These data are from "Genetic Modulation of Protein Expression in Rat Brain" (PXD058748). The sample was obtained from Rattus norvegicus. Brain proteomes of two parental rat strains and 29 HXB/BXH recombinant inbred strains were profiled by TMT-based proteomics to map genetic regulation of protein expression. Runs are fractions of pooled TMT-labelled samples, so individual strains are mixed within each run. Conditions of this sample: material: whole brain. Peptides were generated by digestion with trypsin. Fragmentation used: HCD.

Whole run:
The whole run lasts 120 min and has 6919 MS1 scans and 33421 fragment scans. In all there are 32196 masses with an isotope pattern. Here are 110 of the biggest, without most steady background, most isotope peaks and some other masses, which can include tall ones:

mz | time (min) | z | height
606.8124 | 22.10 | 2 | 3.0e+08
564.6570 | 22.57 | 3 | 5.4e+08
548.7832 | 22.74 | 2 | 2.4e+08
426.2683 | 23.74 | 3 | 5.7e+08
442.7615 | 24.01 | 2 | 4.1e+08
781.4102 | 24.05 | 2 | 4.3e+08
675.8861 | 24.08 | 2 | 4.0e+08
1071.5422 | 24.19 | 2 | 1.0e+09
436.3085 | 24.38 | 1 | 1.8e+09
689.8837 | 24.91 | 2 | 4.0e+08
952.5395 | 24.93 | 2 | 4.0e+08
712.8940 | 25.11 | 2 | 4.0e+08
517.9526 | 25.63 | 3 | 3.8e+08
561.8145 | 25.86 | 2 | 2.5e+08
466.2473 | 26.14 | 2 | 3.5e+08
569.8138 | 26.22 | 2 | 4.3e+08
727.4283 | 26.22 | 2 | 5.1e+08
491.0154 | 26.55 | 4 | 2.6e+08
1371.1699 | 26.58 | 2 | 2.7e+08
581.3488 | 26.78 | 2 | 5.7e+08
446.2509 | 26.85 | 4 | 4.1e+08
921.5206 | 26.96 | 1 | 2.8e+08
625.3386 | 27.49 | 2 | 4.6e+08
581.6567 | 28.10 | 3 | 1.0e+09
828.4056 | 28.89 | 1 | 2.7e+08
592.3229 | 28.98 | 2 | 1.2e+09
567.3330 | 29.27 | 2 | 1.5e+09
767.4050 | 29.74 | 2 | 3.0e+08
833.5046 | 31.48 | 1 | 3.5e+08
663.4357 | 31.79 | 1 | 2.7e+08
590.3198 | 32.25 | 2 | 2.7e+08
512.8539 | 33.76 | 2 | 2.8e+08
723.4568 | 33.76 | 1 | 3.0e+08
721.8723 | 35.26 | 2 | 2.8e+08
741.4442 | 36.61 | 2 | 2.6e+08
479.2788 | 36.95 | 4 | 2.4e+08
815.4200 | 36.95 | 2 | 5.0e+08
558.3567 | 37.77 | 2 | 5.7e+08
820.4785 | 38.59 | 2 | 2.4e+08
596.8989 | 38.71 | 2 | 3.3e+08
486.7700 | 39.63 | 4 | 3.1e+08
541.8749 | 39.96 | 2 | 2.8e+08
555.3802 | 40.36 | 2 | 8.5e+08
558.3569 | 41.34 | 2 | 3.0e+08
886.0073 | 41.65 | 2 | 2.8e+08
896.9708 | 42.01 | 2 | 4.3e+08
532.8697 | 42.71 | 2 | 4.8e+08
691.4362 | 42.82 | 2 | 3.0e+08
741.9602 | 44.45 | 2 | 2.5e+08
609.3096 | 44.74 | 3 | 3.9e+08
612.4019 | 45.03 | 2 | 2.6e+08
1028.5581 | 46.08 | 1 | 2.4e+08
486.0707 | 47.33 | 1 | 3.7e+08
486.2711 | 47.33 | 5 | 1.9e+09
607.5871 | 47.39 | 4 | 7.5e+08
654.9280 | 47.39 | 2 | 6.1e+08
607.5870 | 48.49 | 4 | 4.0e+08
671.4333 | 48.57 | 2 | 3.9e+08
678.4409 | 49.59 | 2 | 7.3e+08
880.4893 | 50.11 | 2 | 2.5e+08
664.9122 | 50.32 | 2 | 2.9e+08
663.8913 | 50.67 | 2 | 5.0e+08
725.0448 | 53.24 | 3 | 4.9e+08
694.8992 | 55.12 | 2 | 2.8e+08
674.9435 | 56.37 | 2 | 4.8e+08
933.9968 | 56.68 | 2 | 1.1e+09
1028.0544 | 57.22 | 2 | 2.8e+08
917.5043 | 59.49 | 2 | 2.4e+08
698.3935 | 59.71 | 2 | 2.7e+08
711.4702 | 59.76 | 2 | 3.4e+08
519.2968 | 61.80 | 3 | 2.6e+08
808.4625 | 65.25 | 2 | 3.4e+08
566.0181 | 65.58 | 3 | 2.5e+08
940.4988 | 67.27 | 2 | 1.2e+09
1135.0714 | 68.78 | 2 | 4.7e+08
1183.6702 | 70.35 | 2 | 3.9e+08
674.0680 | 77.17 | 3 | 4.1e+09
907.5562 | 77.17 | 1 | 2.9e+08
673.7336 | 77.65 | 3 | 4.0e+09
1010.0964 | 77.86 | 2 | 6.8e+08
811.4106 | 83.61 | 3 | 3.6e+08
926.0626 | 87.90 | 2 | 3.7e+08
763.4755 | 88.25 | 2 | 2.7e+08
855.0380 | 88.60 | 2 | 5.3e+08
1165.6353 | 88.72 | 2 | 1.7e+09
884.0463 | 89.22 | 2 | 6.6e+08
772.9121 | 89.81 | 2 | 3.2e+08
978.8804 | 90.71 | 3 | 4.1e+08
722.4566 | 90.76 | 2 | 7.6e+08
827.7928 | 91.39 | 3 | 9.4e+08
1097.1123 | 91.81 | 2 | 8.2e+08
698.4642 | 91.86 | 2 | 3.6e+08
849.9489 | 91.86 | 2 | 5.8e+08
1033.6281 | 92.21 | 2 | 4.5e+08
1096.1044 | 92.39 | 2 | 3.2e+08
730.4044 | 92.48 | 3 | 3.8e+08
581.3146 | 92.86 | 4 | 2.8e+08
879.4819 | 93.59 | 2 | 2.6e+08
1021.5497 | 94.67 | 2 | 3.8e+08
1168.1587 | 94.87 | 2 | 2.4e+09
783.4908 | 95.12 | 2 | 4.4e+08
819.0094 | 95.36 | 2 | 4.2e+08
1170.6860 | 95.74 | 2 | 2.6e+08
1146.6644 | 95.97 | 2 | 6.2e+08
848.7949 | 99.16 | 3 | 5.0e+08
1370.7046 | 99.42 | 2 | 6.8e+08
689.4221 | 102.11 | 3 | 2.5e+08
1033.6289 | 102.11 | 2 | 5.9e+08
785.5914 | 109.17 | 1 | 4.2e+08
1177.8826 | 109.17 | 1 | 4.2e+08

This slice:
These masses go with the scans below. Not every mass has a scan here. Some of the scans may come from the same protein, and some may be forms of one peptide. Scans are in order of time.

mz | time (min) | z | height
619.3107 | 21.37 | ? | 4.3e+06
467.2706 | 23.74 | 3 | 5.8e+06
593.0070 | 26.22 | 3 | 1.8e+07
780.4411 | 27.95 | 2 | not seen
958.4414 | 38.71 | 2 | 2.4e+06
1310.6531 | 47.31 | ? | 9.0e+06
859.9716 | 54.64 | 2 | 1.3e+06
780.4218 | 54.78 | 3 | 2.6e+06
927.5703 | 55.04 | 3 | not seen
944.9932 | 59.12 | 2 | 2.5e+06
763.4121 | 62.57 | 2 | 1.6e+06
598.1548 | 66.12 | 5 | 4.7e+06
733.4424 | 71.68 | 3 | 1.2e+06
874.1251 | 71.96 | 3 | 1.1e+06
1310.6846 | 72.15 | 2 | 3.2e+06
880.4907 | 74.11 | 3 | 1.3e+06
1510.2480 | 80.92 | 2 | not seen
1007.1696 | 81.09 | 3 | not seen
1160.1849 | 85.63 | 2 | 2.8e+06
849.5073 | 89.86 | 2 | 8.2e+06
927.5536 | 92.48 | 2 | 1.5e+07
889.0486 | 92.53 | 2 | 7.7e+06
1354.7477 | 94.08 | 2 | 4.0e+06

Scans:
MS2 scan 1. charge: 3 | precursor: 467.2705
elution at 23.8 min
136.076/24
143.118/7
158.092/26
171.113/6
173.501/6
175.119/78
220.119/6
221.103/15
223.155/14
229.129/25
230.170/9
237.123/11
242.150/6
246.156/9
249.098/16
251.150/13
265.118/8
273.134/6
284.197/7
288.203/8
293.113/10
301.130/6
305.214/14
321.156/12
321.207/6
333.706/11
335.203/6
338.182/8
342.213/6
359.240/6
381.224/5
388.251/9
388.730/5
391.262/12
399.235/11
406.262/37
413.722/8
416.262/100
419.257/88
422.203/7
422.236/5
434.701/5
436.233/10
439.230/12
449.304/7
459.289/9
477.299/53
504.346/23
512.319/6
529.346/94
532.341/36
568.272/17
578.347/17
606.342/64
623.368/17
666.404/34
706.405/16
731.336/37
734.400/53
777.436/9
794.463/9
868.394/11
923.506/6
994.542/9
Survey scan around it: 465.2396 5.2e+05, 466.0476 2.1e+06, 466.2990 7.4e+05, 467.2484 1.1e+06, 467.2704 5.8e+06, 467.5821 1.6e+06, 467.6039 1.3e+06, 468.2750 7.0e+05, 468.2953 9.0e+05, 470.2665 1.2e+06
Fragment matches:
  175.12 y1
  246.16 y2
  359.24 y3
  416.26 y4
  529.35 y5
  666.40 y6
  333.71 y6++
  794.46 y7
  923.51 y8
  994.54 y9
  406.26 b1
  477.30 b2
  606.34 b3
  734.40 b4
  436.23 b5++
  158.09 y1-NH3
  229.13 y2-NH3
  342.21 y3-NH3
  399.24 y4-NH3
  512.32 y5-NH3
  777.44 y7-NH3
  459.29 b2-H2O
  449.30 a2
  578.35 a3
  706.41 a4
  143.12 internal LG-CO
  171.11 internal LG
  223.16 internal HL-CO
  242.15 internal GLA
  251.15 internal HL
  284.20 internal LGL
  305.21 tag ion
Peptide candidates:
1. (tmtpro)-TAEQHLGLAR - near certain, 99%
Source protein: Spectrin, beta, non-erythrocytic 4 (Sptbn4, A0A0G2K677)

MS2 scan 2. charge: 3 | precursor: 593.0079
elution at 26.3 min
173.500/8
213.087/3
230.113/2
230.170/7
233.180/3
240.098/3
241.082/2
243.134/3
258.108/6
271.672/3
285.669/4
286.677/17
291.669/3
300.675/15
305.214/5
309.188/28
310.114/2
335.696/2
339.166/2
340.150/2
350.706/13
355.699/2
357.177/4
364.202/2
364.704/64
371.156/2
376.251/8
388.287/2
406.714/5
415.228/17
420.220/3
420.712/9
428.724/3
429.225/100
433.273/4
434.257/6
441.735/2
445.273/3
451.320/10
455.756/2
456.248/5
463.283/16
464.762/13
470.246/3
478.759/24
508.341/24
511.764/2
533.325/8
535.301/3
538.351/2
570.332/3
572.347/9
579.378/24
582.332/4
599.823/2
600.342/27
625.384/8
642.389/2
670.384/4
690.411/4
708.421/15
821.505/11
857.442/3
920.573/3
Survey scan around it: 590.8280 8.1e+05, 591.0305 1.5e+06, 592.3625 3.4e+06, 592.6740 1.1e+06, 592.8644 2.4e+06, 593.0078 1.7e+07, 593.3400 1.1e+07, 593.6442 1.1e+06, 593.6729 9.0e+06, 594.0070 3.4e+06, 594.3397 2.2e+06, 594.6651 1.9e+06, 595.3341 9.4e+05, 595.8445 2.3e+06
Fragment matches:
  451.32 y1
  508.34 y2
  579.38 y3
  708.42 y4
  821.51 y5
  920.57 y6
  376.25 b1
  463.28 b2
  600.34 b3
  300.68 b3++
  364.70 b4++
  857.44 b5
  429.23 b5++
  478.76 b6++
  535.30 b7++
  599.82 b8++
  690.41 y4-H2O
  445.27 b2-H2O
  582.33 b3-H2O
  291.67 b3-H2O++
  355.70 b4-H2O++
  420.22 b5-H2O++
  420.71 b5-NH3++
  470.25 b6-NH3++
  572.35 a3
  230.11 internal QE-CO
  240.10 internal QE-H2O
  243.13 internal LE
  258.11 internal QE
  339.17 internal QEV-H2O
  357.18 internal QEV
  305.21 tag ion
Peptide candidates:
1. (tmtpro)-ASHQEVLEAGK(tmtpro) - near certain, 99%
Source protein: Purine nucleoside phosphorylase (Pnp, P85973)

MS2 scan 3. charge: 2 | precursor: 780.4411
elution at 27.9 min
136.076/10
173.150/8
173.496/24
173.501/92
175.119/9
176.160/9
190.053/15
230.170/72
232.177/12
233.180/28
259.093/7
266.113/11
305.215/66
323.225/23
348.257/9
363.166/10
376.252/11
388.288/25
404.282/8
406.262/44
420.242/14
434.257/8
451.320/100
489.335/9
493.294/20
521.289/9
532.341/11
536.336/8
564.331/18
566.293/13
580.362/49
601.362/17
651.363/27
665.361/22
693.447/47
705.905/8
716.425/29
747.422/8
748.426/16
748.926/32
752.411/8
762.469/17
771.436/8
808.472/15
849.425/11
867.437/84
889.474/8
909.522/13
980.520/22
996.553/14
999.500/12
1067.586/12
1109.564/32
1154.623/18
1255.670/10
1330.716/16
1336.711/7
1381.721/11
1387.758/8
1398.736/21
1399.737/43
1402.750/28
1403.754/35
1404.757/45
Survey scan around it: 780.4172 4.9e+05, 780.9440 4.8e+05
Fragment matches:
  451.32 y1
  580.36 y2
  693.45 y3
  808.47 y4
  909.52 y5
  996.55 y6
  1067.59 y7
  1154.62 y8
  406.26 b1
  493.29 b2
  564.33 b3
  651.36 b4
  752.41 b5
  867.44 b6
  980.52 b7
  1109.56 b8
  849.43 b6-H2O
  536.34 a3
  771.44 precursor-H2O++
  305.22 tag ion
Peptide candidates:
1. (tmtpro)-TSASTDIEK(tmtpro) - near certain, 99%
Source protein: Microtubule-actin cross-linking factor 1 (Macf1, D3ZHV2)

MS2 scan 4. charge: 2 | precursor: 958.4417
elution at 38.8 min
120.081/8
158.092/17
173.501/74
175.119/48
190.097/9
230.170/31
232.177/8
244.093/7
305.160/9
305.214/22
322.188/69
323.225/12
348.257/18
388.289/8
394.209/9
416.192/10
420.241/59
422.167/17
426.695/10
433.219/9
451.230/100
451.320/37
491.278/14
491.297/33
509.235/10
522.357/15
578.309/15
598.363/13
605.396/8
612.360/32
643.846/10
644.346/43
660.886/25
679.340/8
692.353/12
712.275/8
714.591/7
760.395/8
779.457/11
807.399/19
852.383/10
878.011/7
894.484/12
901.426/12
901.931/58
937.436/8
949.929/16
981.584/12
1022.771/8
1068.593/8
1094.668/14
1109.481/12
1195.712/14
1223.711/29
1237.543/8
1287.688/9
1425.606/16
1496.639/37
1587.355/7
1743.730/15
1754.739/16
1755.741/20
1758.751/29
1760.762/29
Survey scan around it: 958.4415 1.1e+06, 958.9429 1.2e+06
Fragment matches:
  175.12 y1
  322.19 y2
  451.23 y3
  679.34 y5
  807.40 y6
  1425.61 y11
  1496.64 y12
  420.24 b1
  491.28 b2
  578.31 b3
  692.35 b4
  852.38 b5
  1109.48 b7
  1237.54 b8
  158.09 y1-NH3
  305.16 y2-NH3
  433.22 y3-H2O
  949.93 precursor-NH3++
  120.08 imm. F
  305.21 tag ion
Peptide candidates:
1. (tmtpro)-DASNC(cam)QEQLDEFR - near certain, 99%
Source protein: Microtubule-actin cross-linking factor 1 (Macf1, D3ZHV2)

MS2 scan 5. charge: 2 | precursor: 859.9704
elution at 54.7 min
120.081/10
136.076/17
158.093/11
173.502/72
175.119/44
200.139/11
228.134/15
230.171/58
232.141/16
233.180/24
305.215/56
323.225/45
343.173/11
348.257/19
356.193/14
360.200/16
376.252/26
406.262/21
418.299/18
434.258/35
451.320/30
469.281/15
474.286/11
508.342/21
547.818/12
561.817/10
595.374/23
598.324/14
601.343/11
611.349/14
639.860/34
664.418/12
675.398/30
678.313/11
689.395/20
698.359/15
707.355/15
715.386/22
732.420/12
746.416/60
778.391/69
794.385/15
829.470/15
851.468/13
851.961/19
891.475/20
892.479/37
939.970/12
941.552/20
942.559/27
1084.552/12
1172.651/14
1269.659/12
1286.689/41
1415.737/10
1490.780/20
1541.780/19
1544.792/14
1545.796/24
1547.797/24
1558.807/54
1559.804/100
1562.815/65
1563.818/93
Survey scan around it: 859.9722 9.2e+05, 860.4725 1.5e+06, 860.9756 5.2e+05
Fragment matches:
  175.12 y1
  232.14 y2
  360.20 y3
  601.34 y5
  715.39 y6
  941.55 y8
  434.26 b1
  778.39 b4
  891.48 b5
  158.09 y1-NH3
  343.17 y3-NH3
  698.36 y6-NH3
  406.26 a1
  305.22 tag ion
Peptide candidates:
1. (tmtpro)-ENTEIINQLQGR - near certain, 99%
Source protein: Spectrin repeat containing nuclear envelope protein 1 (Syne1, A0ABK0LEP2)

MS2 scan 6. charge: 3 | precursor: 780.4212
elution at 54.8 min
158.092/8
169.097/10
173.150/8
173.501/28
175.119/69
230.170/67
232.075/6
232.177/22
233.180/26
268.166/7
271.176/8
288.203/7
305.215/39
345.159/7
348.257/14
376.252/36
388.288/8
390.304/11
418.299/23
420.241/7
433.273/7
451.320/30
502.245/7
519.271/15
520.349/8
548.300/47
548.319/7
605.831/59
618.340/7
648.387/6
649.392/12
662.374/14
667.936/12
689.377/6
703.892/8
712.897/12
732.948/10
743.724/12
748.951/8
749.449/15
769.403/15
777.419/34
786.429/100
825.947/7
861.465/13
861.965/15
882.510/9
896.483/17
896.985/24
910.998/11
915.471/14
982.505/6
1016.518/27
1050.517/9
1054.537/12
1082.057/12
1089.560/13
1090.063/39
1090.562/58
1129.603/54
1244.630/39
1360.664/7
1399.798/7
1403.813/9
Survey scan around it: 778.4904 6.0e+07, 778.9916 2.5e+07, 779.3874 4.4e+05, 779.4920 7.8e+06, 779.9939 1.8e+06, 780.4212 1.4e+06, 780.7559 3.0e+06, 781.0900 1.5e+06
Fragment matches:
  175.12 y1
  288.20 y2
  519.27 y4
  618.34 y5
  689.38 y6
  786.43 y7
  915.47 y8
  1016.52 y9
  1129.60 y10
  1244.63 y11
  896.48 y13++
  982.51 y15++
  376.25 b1
  433.27 b2
  548.30 b3
  548.32 b5++
  605.83 b6++
  662.37 b7++
  712.90 b8++
  777.42 b9++
  825.95 b10++
  861.47 b11++
  911.00 b12++
  158.09 y1-NH3
  271.18 y2-NH3
  502.25 y4-NH3
  769.40 y7-NH3
  703.89 b8-H2O++
  348.26 a1
  169.10 internal PA
  232.08 internal C(cam)A
  268.17 internal PAV
  345.16 internal C(cam)AL
  305.22 tag ion
  861.97 b11++ M+1
  896.99 y13++ M+1
Peptide candidates:
1. (tmtpro)-AGDK(tmtpro)DDITEPAVC(cam)ALR - near certain, 99%
Source protein: Junction plakoglobin (Jup, Q6P0K8)

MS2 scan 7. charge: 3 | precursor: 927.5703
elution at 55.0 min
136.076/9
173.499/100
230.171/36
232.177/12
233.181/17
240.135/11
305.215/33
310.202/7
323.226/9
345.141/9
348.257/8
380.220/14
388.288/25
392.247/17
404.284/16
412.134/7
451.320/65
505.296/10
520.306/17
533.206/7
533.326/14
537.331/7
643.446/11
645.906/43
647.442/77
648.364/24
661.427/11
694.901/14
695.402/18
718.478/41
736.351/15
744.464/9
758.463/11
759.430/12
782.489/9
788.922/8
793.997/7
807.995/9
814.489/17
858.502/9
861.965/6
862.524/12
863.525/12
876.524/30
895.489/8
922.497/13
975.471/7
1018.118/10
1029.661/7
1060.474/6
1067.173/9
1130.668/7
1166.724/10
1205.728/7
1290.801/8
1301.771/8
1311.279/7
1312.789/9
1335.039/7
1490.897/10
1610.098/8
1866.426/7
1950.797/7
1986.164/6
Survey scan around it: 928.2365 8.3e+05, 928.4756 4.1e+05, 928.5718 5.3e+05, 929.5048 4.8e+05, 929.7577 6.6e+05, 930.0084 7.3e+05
Fragment matches:
  451.32 y1
  647.44 y3
  718.48 y4
  1029.66 y7
  1166.72 y8
  1490.90 y11
  1067.17 y14++
  392.25 b1
  520.31 b2
  648.36 b3
  858.50 b5
  1290.80 b6
  645.91 b6++
  758.46 b8++
  808.00 b9++
  876.52 b10++
  643.45 internal PLK(tmtpro)
  305.22 tag ion
Peptide candidates:
1. (tmtpro)-SQQPLK(tmtpro)PQVHTPIAPVK(tmtpro) - near certain, 99%
Source protein: SCY1-like protein 2 (Scyl2, A0A0G2JVC2)

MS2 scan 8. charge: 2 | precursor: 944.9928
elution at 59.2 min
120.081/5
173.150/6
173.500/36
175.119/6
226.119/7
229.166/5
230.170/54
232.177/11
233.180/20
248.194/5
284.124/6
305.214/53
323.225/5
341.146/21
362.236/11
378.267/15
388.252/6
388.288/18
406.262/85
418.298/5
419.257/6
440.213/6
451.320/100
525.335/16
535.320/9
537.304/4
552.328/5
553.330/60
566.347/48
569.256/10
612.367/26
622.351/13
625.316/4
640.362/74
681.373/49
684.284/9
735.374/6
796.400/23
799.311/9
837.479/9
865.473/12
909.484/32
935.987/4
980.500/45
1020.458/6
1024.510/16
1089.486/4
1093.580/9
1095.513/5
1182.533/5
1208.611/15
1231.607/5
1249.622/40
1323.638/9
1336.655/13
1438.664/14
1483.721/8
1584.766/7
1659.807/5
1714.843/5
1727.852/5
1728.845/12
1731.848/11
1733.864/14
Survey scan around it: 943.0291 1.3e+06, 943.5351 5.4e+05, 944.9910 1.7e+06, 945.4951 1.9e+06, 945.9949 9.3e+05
Fragment matches:
  451.32 y1
  566.35 y2
  681.37 y3
  796.40 y4
  909.48 y5
  1024.51 y6
  1249.62 y8
  625.32 y8++
  1336.66 y9
  1483.72 y10
  406.26 b1
  553.33 b2
  640.36 b3
  865.47 b5
  980.50 b6
  1093.58 b7
  1208.61 b8
  1323.64 b9
  1438.66 b10
  1231.61 y8-H2O
  535.32 b2-H2O
  622.35 b3-H2O
  378.27 a1
  525.34 a2
  612.37 a3
  837.48 a5
  935.99 precursor-H2O++
  226.12 internal PQ
  341.15 internal PQD
  569.26 internal PQDLD
  684.28 internal PQDLDD
  120.08 imm. F
  305.21 tag ion
Peptide candidates:
1. (tmtpro)-TFSPQDLDDDK(tmtpro) - near certain, 99%
Source protein: Small ribosomal subunit protein mS39 (Ptcd3, A0A8I6ANU2)

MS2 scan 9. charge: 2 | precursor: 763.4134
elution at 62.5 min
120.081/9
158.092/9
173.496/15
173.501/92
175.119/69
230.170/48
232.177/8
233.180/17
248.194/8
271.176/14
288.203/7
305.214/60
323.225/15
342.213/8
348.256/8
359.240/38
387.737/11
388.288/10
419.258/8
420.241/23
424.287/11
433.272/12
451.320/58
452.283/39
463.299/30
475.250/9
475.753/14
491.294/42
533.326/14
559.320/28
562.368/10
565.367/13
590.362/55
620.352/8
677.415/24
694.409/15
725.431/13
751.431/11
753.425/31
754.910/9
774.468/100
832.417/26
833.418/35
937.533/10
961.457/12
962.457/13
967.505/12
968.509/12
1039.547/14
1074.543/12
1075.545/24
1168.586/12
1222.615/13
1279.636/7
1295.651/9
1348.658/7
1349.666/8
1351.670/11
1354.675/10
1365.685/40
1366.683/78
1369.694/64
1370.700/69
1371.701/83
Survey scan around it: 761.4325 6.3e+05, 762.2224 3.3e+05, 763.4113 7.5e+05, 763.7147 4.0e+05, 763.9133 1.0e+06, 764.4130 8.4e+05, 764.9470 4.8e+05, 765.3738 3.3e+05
Fragment matches:
  175.12 y1
  288.20 y2
  359.24 y3
  559.32 y5
  832.42 y8
  961.46 y9
  1074.54 y10
  452.28 b1
  565.37 b2
  694.41 b3
  751.43 b4
  967.51 b6
  158.09 y1-NH3
  271.18 y2-NH3
  342.21 y3-NH3
  424.29 a1
  120.08 imm. F
  305.21 tag ion
  962.46 y9 M+1
  968.51 b6 M+1
Peptide candidates:
1. (tmtpro)-FLEGSEAEALR - near certain, 99%
Source protein: Spectrin repeat containing nuclear envelope protein 1 (Syne1, A0ABK0LEP2)

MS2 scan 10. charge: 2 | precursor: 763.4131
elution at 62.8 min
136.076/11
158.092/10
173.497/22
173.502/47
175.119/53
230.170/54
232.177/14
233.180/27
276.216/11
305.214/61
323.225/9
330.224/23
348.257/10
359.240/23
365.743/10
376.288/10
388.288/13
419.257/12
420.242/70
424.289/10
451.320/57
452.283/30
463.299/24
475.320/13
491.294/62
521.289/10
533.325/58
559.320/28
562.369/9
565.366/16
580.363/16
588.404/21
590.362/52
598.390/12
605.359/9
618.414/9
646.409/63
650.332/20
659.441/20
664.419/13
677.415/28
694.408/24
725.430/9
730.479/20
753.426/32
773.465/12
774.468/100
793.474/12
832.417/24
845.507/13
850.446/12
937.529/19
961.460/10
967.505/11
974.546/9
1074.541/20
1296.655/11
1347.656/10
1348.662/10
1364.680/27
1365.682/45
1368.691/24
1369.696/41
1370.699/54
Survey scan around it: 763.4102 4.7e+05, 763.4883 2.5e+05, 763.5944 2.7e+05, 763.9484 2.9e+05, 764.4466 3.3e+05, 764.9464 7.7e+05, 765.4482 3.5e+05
The same precursor as scan 9 and at about the same time. Shared peaks include that scan's b3, b6, y1, y3, y5, y8, y9 and y10.
Fragment matches:
  175.12 y1
  359.24 y3
  559.32 y5
  832.42 y8
  961.46 y9
  1074.54 y10
  452.28 b1
  565.37 b2
  694.41 b3
  967.51 b6
  158.09 y1-NH3
  424.29 a1
  305.21 tag ion
Peptide candidates:
1. (tmtpro)-FLEGSEAEALR - near certain, 99%
Source protein: Spectrin repeat containing nuclear envelope protein 1 (Syne1, A0ABK0LEP2)

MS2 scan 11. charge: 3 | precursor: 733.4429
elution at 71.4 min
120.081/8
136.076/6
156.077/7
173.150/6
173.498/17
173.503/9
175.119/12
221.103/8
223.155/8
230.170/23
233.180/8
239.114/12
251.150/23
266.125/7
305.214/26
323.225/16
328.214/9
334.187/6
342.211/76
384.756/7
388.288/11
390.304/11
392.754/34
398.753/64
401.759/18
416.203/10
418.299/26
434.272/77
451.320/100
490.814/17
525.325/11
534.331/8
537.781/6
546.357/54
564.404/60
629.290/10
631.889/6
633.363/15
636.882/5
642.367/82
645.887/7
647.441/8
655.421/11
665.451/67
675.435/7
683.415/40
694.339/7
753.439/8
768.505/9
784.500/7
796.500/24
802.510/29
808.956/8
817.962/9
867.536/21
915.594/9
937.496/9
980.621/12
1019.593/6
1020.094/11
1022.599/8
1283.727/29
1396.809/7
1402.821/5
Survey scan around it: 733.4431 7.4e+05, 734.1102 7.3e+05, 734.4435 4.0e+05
Fragment matches:
  451.32 y1
  564.40 y2
  665.45 y3
  802.51 y4
  401.76 y4++
  915.59 y5
  1402.82 y10
  418.30 b1
  546.36 b2
  683.42 b3
  342.21 b3++
  796.50 b4
  398.75 b4++
  867.54 b5
  434.27 b5++
  980.62 b6
  490.81 b6++
  534.33 b7++
  1283.73 b9
  642.37 b9++
  1396.81 b10
  817.96 b12++
  647.44 y3-H2O
  784.50 y4-H2O
  392.75 y4-H2O++
  525.33 b7-H2O++
  633.36 b9-H2O++
  808.96 b12-H2O++
  390.30 a1
  655.42 a3
  768.51 a4
  221.10 internal HT-H2O
  223.16 internal HL-CO
  239.11 internal HT
  251.15 internal HL
  266.13 internal QH
  305.21 tag ion
Peptide candidates:
1. (tmtpro)-LQHLALSTDIHTIK(tmtpro) - near certain, 99%
Source protein: Spectrin repeat containing nuclear envelope protein 1 (Syne1, A0ABK0LEP2)

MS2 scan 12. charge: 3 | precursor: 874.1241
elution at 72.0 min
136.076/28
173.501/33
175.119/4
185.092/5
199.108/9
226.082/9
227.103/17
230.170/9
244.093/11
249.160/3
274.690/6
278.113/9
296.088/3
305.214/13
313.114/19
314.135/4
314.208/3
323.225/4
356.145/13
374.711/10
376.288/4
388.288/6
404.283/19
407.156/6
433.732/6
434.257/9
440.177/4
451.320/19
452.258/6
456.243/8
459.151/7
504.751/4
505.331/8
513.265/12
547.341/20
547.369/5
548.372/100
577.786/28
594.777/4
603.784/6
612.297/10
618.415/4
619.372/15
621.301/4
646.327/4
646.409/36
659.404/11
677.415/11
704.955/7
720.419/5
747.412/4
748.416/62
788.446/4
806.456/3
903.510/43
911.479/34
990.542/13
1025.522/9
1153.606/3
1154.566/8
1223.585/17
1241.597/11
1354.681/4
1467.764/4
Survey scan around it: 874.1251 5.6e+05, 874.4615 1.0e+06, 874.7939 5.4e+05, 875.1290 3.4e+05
Fragment matches:
  451.32 y1
  548.37 y2
  274.69 y2++
  677.42 y3
  806.46 y4
  903.51 y5
  452.26 y5++
  990.54 y6
  1153.61 y7
  404.28 b1
  505.33 b2
  619.37 b3
  748.42 b4
  911.48 b5
  1025.52 b6
  1154.57 b7
  1241.60 b8
  1354.68 b9
  1467.76 b10
  659.40 y3-H2O
  788.45 y4-H2O
  1223.59 b8-H2O
  376.29 a1
  720.42 a4
  185.09 internal SP
  199.11 internal PE-CO
  226.08 internal NE-H2O
  227.10 internal PE
  244.09 internal NE
  278.11 internal YN
  314.14 internal SPE
  314.21 internal SLL
  356.15 internal PEE
  407.16 internal NEY
  136.08 imm. Y
  305.21 tag ion
Peptide candidates:
1. (tmtpro)-VTNEYNESLLYSPEEPK(tmtpro) - near certain, 99%
Source protein: NAD kinase 2, mitochondrial (Nadk2, Q1HCL7)

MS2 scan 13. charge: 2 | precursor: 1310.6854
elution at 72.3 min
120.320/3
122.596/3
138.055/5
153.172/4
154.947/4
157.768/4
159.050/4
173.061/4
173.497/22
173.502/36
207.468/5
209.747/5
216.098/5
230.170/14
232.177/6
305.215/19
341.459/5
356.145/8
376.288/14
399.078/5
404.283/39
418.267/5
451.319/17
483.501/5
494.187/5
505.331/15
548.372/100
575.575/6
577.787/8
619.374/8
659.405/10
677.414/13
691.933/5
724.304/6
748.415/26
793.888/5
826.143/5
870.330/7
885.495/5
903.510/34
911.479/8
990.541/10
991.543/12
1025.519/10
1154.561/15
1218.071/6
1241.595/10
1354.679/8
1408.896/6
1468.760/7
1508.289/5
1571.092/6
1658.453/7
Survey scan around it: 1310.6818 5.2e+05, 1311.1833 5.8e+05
Same neutral mass as scan 12, in a different charge state and at about the same time. The peaks in common include scan 12's b7, b8, b9, y1, y2, y3, y5 and y6.
Fragment matches:
  451.32 y1
  548.37 y2
  677.41 y3
  903.51 y5
  990.54 y6
  404.28 b1
  505.33 b2
  619.37 b3
  748.42 b4
  911.48 b5
  1025.52 b6
  1154.56 b7
  1241.60 b8
  1354.68 b9
  659.41 y3-H2O
  885.50 y5-H2O
  376.29 a1
  216.10 internal TN
  356.15 internal PEE
  494.19 internal YNES
  305.22 tag ion
Peptide candidates:
1. (tmtpro)-VTNEYNESLLYSPEEPK(tmtpro) - near certain, 99%
Source protein: NAD kinase 2, mitochondrial (Nadk2, Q1HCL7)

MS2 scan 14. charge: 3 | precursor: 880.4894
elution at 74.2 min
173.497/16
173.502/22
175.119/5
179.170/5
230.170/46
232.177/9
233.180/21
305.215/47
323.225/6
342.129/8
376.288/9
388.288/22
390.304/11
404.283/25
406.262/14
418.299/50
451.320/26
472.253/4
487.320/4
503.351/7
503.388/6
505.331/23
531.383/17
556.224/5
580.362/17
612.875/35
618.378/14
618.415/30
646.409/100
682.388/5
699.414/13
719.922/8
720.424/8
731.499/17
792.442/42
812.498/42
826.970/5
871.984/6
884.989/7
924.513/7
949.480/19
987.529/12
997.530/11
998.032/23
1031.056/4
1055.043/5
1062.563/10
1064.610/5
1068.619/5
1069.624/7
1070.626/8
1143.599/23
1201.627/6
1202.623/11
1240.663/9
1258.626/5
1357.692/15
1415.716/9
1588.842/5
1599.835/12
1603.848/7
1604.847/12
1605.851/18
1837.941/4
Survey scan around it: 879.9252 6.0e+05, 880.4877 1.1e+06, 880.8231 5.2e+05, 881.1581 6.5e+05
Fragment matches:
  451.32 y1
  580.36 y2
  792.44 y4
  612.88 y5++
  719.92 y7++
  826.97 y9++
  997.53 y12++
  1055.04 y13++
  418.30 b1
  531.38 b2
  646.41 b3
  987.53 b6
  1201.63 b8
  1415.72 b10
  924.51 b11++
  390.30 a1
  503.39 a2
  618.42 a3
  342.13 internal DPE
  556.22 internal PEDVD
  305.22 tag ion
  720.42 y7++ M+1
  998.03 y12++ M+1
Peptide candidates:
1. (tmtpro)-LLDPEDVDVDK(tmtpro)PDEK(tmtpro) - near certain, 99%
Source protein: Spectrin repeat containing nuclear envelope protein 1 (Syne1, A0ABK0LEP2)

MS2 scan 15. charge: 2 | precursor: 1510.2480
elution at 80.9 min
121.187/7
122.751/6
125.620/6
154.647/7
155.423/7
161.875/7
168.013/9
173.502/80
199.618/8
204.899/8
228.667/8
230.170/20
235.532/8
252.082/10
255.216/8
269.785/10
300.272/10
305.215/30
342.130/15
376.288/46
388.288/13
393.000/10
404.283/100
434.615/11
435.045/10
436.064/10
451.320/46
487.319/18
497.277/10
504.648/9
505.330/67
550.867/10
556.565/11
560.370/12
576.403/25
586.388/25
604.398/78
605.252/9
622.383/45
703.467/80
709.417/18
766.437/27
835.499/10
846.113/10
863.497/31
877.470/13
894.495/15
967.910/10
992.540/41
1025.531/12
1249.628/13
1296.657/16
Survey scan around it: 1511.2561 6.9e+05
Fragment matches:
  451.32 y1
  622.38 y3
  709.42 y4
  766.44 y5
  894.50 y6
  1025.53 y7
  1296.66 y10
  404.28 b1
  505.33 b2
  604.40 b3
  703.47 b4
  863.50 b5
  992.54 b6
  877.47 y6-NH3
  487.32 b2-H2O
  586.39 b3-H2O
  376.29 a1
  576.40 a3
  835.50 a5
  342.13 internal PED
  305.22 tag ion
Peptide candidates:
1. (tmtpro)-VTVVC(cam)EPEDYGAVAAEMQGSGNK(tmtpro) - near certain, 99%
Source protein: Bifunctional purine biosynthesis protein ATIC (Atic, O35567)

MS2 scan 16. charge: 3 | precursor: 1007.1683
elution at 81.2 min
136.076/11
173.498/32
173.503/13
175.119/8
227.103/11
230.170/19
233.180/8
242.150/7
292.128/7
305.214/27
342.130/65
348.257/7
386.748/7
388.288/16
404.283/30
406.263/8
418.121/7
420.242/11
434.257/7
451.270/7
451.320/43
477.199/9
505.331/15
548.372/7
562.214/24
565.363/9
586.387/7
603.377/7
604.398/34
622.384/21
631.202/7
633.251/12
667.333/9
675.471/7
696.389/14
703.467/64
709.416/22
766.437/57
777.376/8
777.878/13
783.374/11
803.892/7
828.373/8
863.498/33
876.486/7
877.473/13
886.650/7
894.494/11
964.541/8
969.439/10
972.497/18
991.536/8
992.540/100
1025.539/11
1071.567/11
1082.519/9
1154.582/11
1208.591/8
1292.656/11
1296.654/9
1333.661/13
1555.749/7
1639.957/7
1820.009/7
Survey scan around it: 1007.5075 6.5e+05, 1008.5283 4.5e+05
The same neutral mass as scan 15, at another charge and at about the same time. The peaks in common include scan 15's b6, y1, y3, y4, y5, y6, y7 and y10.
Fragment matches:
  451.32 y1
  565.36 y2
  622.38 y3
  709.42 y4
  766.44 y5
  894.49 y6
  1025.54 y7
  1154.58 y8
  1296.65 y10
  404.28 b1
  505.33 b2
  604.40 b3
  703.47 b4
  863.50 b5
  992.54 b6
  1333.66 b9
  876.49 y6-H2O
  877.47 y6-NH3
  1208.59 y9-NH3
  586.39 b3-H2O
  675.47 a4
  964.54 a6
  227.10 internal EP
  242.15 internal AVA
  292.13 internal YGA
  342.13 internal PED
  562.21 internal PEDYG
  633.25 internal PEDYGA
  136.08 imm. Y
  305.21 tag ion
Peptide candidates:
1. (tmtpro)-VTVVC(cam)EPEDYGAVAAEMQGSGNK(tmtpro) - near certain, 99%
Source protein: Bifunctional purine biosynthesis protein ATIC (Atic, O35567)

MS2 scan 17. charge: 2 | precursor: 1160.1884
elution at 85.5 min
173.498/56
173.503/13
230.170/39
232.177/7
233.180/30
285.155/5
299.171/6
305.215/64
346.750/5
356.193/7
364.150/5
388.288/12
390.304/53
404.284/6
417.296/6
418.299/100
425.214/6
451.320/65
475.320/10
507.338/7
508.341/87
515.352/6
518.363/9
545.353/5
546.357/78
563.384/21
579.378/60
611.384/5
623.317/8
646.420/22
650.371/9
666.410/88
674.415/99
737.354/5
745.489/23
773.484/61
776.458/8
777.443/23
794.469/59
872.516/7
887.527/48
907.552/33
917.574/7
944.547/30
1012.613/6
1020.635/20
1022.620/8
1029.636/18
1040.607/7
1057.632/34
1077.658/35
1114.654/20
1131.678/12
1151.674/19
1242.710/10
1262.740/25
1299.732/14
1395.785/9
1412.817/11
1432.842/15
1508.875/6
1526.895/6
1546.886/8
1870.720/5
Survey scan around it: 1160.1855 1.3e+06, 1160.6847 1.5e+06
Fragment matches:
  451.32 y1
  508.34 y2
  579.38 y3
  666.41 y4
  794.47 y5
  907.55 y6
  1020.64 y7
  1077.66 y8
  1262.74 y10
  1432.84 y12
  1546.89 y13
  418.30 b1
  546.36 b2
  674.42 b3
  773.48 b4
  887.53 b5
  944.55 b6
  1057.63 b7
  1114.65 b8
  1242.71 b9
  1299.73 b10
  1412.82 b11
  776.46 y5-H2O
  777.44 y5-NH3
  1040.61 b7-NH3
  1395.79 b11-NH3
  1508.88 b12-NH3
  390.30 a1
  518.36 a2
  646.42 a3
  745.49 a4
  1029.64 a7
  1151.67 precursor-NH3++
  285.16 internal NGL
  299.17 internal LGQ
  356.19 internal QQV
  305.22 tag ion
Peptide candidates:
1. (tmtpro)-LQQVNGLGQGLIQSAGK(tmtpro) - near certain, 99%
Source protein: Microtubule-actin cross-linking factor 1 (Macf1, D3ZHV2)

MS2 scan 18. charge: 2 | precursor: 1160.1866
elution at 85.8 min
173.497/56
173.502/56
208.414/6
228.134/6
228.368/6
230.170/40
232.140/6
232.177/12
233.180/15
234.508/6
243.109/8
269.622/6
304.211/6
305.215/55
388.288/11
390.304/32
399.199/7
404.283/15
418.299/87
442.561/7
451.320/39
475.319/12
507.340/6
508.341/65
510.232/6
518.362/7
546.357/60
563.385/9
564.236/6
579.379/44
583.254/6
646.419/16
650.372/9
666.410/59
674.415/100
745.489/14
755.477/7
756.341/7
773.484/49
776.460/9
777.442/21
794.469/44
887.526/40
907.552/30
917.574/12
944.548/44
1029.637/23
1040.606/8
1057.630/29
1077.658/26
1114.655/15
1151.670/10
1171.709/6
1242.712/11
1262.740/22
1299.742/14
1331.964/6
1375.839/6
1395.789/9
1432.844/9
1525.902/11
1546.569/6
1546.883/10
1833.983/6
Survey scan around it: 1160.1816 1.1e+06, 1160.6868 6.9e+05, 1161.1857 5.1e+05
The same precursor as scan 17 and at about the same time. The peaks in common include scan 17's y3, y4, y5, y6, y8, y10, y12 and y13.
Fragment matches:
  451.32 y1
  508.34 y2
  579.38 y3
  666.41 y4
  794.47 y5
  907.55 y6
  1077.66 y8
  1262.74 y10
  1432.84 y12
  1546.88 y13
  418.30 b1
  546.36 b2
  674.42 b3
  773.48 b4
  887.53 b5
  944.55 b6
  1057.63 b7
  1114.66 b8
  1242.71 b9
  1299.74 b10
  1525.90 b12
  776.46 y5-H2O
  777.44 y5-NH3
  755.48 b4-H2O
  1040.61 b7-NH3
  1395.79 b11-NH3
  390.30 a1
  518.36 a2
  646.42 a3
  745.49 a4
  1029.64 a7
  1151.67 precursor-NH3++
  228.13 internal QV
  243.11 internal GQG
  399.20 internal QVNG
  305.22 tag ion
Peptide candidates:
1. (tmtpro)-LQQVNGLGQGLIQSAGK(tmtpro) - near certain, 99%
Source protein: Microtubule-actin cross-linking factor 1 (Macf1, D3ZHV2)

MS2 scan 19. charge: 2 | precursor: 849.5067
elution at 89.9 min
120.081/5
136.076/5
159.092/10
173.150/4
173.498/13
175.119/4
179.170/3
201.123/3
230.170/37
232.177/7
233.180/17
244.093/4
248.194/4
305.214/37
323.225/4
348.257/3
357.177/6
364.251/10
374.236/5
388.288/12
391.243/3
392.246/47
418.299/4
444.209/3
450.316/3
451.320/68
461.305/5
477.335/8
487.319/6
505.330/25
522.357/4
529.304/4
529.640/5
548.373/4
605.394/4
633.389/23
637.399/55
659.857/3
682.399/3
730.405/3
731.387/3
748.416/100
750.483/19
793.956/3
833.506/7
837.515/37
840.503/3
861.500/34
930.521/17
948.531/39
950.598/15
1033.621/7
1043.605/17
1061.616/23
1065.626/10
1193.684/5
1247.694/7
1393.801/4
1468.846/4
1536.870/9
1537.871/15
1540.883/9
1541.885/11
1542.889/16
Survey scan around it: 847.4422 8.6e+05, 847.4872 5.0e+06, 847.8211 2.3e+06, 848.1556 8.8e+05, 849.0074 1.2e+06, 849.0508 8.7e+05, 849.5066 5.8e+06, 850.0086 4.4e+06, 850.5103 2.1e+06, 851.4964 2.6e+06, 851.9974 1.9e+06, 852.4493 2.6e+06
Fragment matches:
  451.32 y1
  637.40 y2
  750.48 y3
  837.52 y4
  950.60 y5
  1065.63 y6
  1193.68 y7
  392.25 b1
  505.33 b2
  633.39 b3
  748.42 b4
  861.50 b5
  948.53 b6
  1061.62 b7
  1247.69 b8
  487.32 b2-H2O
  730.41 b4-H2O
  731.39 b4-NH3
  930.52 b6-H2O
  1043.61 b7-H2O
  364.25 a1
  477.34 a2
  605.39 a3
  833.51 a5
  1033.62 a7
  840.50 precursor-H2O++
  201.12 internal IS
  244.09 internal QD
  357.18 internal LQD
  444.21 internal QDIS
  159.09 imm. W
  305.21 tag ion
Peptide candidates:
1. (tmtpro)-SLQDISLWK(tmtpro) - near certain, 99%
Source protein: Tubulin-specific chaperone E (Tbce, Q5FVQ9)

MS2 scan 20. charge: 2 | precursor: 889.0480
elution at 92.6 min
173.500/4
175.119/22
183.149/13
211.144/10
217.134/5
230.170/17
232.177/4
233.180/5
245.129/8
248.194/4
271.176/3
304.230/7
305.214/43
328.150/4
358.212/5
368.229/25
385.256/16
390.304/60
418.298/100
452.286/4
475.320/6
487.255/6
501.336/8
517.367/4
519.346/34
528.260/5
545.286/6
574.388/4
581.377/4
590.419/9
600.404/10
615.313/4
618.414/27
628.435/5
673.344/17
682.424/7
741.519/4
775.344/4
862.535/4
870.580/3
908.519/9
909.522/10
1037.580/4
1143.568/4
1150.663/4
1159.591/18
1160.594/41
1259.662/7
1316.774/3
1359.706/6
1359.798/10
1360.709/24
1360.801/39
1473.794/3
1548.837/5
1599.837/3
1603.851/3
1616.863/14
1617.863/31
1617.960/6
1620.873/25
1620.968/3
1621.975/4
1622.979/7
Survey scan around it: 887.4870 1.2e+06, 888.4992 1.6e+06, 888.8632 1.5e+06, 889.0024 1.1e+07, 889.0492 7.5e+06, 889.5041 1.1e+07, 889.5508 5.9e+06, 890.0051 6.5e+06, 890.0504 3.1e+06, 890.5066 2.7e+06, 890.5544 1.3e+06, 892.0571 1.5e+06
Fragment matches:
  175.12 y1
  385.26 y3
  581.38 y5
  682.42 y6
  908.52 y8
  1359.80 y12
  418.30 b1
  628.44 b3
  741.52 b4
  271.18 y2-NH3
  368.23 y3-NH3
  390.30 a1
  328.15 internal PET
  452.29 internal PLLQ
  305.21 tag ion
Peptide candidates:
1. (tmtpro)-LPLLQPETPVPLR - near certain, 99%
Source protein: Scribble planar cell polarity protein (Scrib, A0ABK0LKA1)
Probable co-eluting peptide: (tmtpro)-ITVPFLEQC(cam)PIR, charge 2, m/z 889.00; its peaks: b2 519.35, y4 545.29, b3 618.41, y5 673.34, b5 862.54, y9 1159.59, y11 1359.71

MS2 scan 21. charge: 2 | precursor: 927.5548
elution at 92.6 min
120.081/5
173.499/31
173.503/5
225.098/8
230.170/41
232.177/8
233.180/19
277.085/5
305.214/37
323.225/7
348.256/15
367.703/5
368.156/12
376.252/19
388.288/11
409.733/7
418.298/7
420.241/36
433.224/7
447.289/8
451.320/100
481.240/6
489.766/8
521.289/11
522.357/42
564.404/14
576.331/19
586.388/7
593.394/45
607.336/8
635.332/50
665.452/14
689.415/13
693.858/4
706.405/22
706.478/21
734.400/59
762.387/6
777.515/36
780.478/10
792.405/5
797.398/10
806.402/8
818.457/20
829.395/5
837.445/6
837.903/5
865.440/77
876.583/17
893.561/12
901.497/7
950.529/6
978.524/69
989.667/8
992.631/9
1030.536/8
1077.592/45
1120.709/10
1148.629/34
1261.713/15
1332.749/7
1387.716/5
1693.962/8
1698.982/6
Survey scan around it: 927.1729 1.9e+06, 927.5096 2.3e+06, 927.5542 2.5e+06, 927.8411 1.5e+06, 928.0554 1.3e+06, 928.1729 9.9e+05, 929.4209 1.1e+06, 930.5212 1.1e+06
Fragment matches:
  451.32 y1
  522.36 y2
  593.39 y3
  706.48 y4
  777.52 y5
  876.58 y6
  989.67 y7
  1120.71 y8
  420.24 b1
  521.29 b2
  635.33 b3
  734.40 b4
  865.44 b5
  978.52 b6
  1077.59 b7
  1148.63 b8
  1261.71 b9
  1332.75 b10
  607.34 a3
  706.41 a4
  837.45 a5
  950.53 a6
  305.21 tag ion
Peptide candidates:
1. (tmtpro)-DTNVMLVALAAK(tmtpro) - near certain, 99%
Source protein: Cytoskeleton-associated protein 5 (Ckap5, A0A8I6ALB1)

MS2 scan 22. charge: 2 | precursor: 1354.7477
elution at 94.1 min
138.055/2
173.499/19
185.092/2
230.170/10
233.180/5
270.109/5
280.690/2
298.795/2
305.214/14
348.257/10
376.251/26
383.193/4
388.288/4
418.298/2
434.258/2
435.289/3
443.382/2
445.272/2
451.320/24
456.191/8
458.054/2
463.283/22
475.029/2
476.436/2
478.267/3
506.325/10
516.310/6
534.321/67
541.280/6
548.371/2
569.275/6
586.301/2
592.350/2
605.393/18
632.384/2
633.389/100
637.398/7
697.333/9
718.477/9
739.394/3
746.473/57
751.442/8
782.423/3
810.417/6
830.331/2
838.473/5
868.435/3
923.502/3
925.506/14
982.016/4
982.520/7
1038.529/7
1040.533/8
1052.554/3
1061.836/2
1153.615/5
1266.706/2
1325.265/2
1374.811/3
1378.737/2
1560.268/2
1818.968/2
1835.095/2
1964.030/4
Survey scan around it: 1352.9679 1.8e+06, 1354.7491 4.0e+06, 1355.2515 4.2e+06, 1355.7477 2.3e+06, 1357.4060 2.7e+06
Fragment matches:
  451.32 y1
  637.40 y2
  751.44 y3
  838.47 y4
  925.51 y5
  1040.53 y6
  1153.62 y7
  1266.71 y8
  982.02 y14++
  376.25 b1
  463.28 b2
  534.32 b3
  633.39 b4
  746.47 b5
  445.27 b2-H2O
  516.31 b3-H2O
  348.26 a1
  435.29 a2
  506.33 a3
  605.39 a4
  718.48 a5
  456.19 internal PPTC(cam)
  569.28 internal PPTC(cam)I
  697.33 internal PPTC(cam)IQ
  305.21 tag ion
  982.52 y14++ M+1
Peptide candidates:
1. (tmtpro)-ASAVLPPTC(cam)IQLLDSSNWK(tmtpro) - near certain, 99%
Source protein: Cytoskeleton-associated protein 5 (Ckap5, A0A8I6ALB1)

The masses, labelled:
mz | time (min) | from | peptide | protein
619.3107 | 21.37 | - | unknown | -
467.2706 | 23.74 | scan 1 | (tmtpro)-TAEQHLGLAR | Sptbn4
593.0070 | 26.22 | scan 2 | (tmtpro)-ASHQEVLEAGK(tmtpro) | Pnp
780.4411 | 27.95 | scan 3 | (tmtpro)-TSASTDIEK(tmtpro) | Macf1
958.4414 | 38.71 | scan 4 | (tmtpro)-DASNC(cam)QEQLDEFR | Macf1
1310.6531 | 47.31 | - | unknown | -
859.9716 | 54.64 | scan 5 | (tmtpro)-ENTEIINQLQGR | Syne1
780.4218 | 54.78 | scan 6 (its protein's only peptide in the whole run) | (tmtpro)-AGDK(tmtpro)DDITEPAVC(cam)ALR | Jup (rests on one peptide)
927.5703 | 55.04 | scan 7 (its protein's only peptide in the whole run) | (tmtpro)-SQQPLK(tmtpro)PQVHTPIAPVK(tmtpro) | Scyl2 (rests on one peptide)
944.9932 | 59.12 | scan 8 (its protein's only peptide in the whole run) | (tmtpro)-TFSPQDLDDDK(tmtpro) | Ptcd3 (rests on one peptide)
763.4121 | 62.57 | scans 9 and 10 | (tmtpro)-FLEGSEAEALR | Syne1
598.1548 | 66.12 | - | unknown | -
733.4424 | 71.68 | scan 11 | (tmtpro)-LQHLALSTDIHTIK(tmtpro) | Syne1
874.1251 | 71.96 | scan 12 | (tmtpro)-VTNEYNESLLYSPEEPK(tmtpro) | Nadk2
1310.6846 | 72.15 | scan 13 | (tmtpro)-VTNEYNESLLYSPEEPK(tmtpro) | Nadk2
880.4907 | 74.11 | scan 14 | (tmtpro)-LLDPEDVDVDK(tmtpro)PDEK(tmtpro) | Syne1
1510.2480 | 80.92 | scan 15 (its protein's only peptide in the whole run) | (tmtpro)-VTVVC(cam)EPEDYGAVAAEMQGSGNK(tmtpro) | Atic (rests on one peptide)
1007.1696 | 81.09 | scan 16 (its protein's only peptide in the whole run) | (tmtpro)-VTVVC(cam)EPEDYGAVAAEMQGSGNK(tmtpro) | Atic (rests on one peptide)
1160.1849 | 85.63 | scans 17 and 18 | (tmtpro)-LQQVNGLGQGLIQSAGK(tmtpro) | Macf1
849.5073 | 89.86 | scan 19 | (tmtpro)-SLQDISLWK(tmtpro) | Tbce
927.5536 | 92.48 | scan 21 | (tmtpro)-DTNVMLVALAAK(tmtpro) | Ckap5
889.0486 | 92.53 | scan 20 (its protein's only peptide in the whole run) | (tmtpro)-LPLLQPETPVPLR | Scrib (rests on one peptide)
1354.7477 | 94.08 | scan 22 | (tmtpro)-ASAVLPPTC(cam)IQLLDSSNWK(tmtpro) | Ckap5

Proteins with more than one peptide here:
- Scans 3, 4, 17 and 18: 3 peptides of Microtubule-actin cross-linking factor 1 (Macf1, D3ZHV2). These scans cover residues 1454-1462, 2254-2266 and 3224-3240 of its 5430 residues.
- Scans 5, 9, 10, 11 and 14: 4 peptides of Spectrin repeat containing nuclear envelope protein 1 (Syne1, A0ABK0LEP2). These scans cover residues 262-276, 3765-3775, 5210-5221 and 8489-8502 of its 8820 residues.
- Scans 21 and 22: 2 peptides of Cytoskeleton-associated protein 5 (Ckap5, A0A8I6ALB1). These scans cover residues 331-342 and 596-614 of its 2040 residues.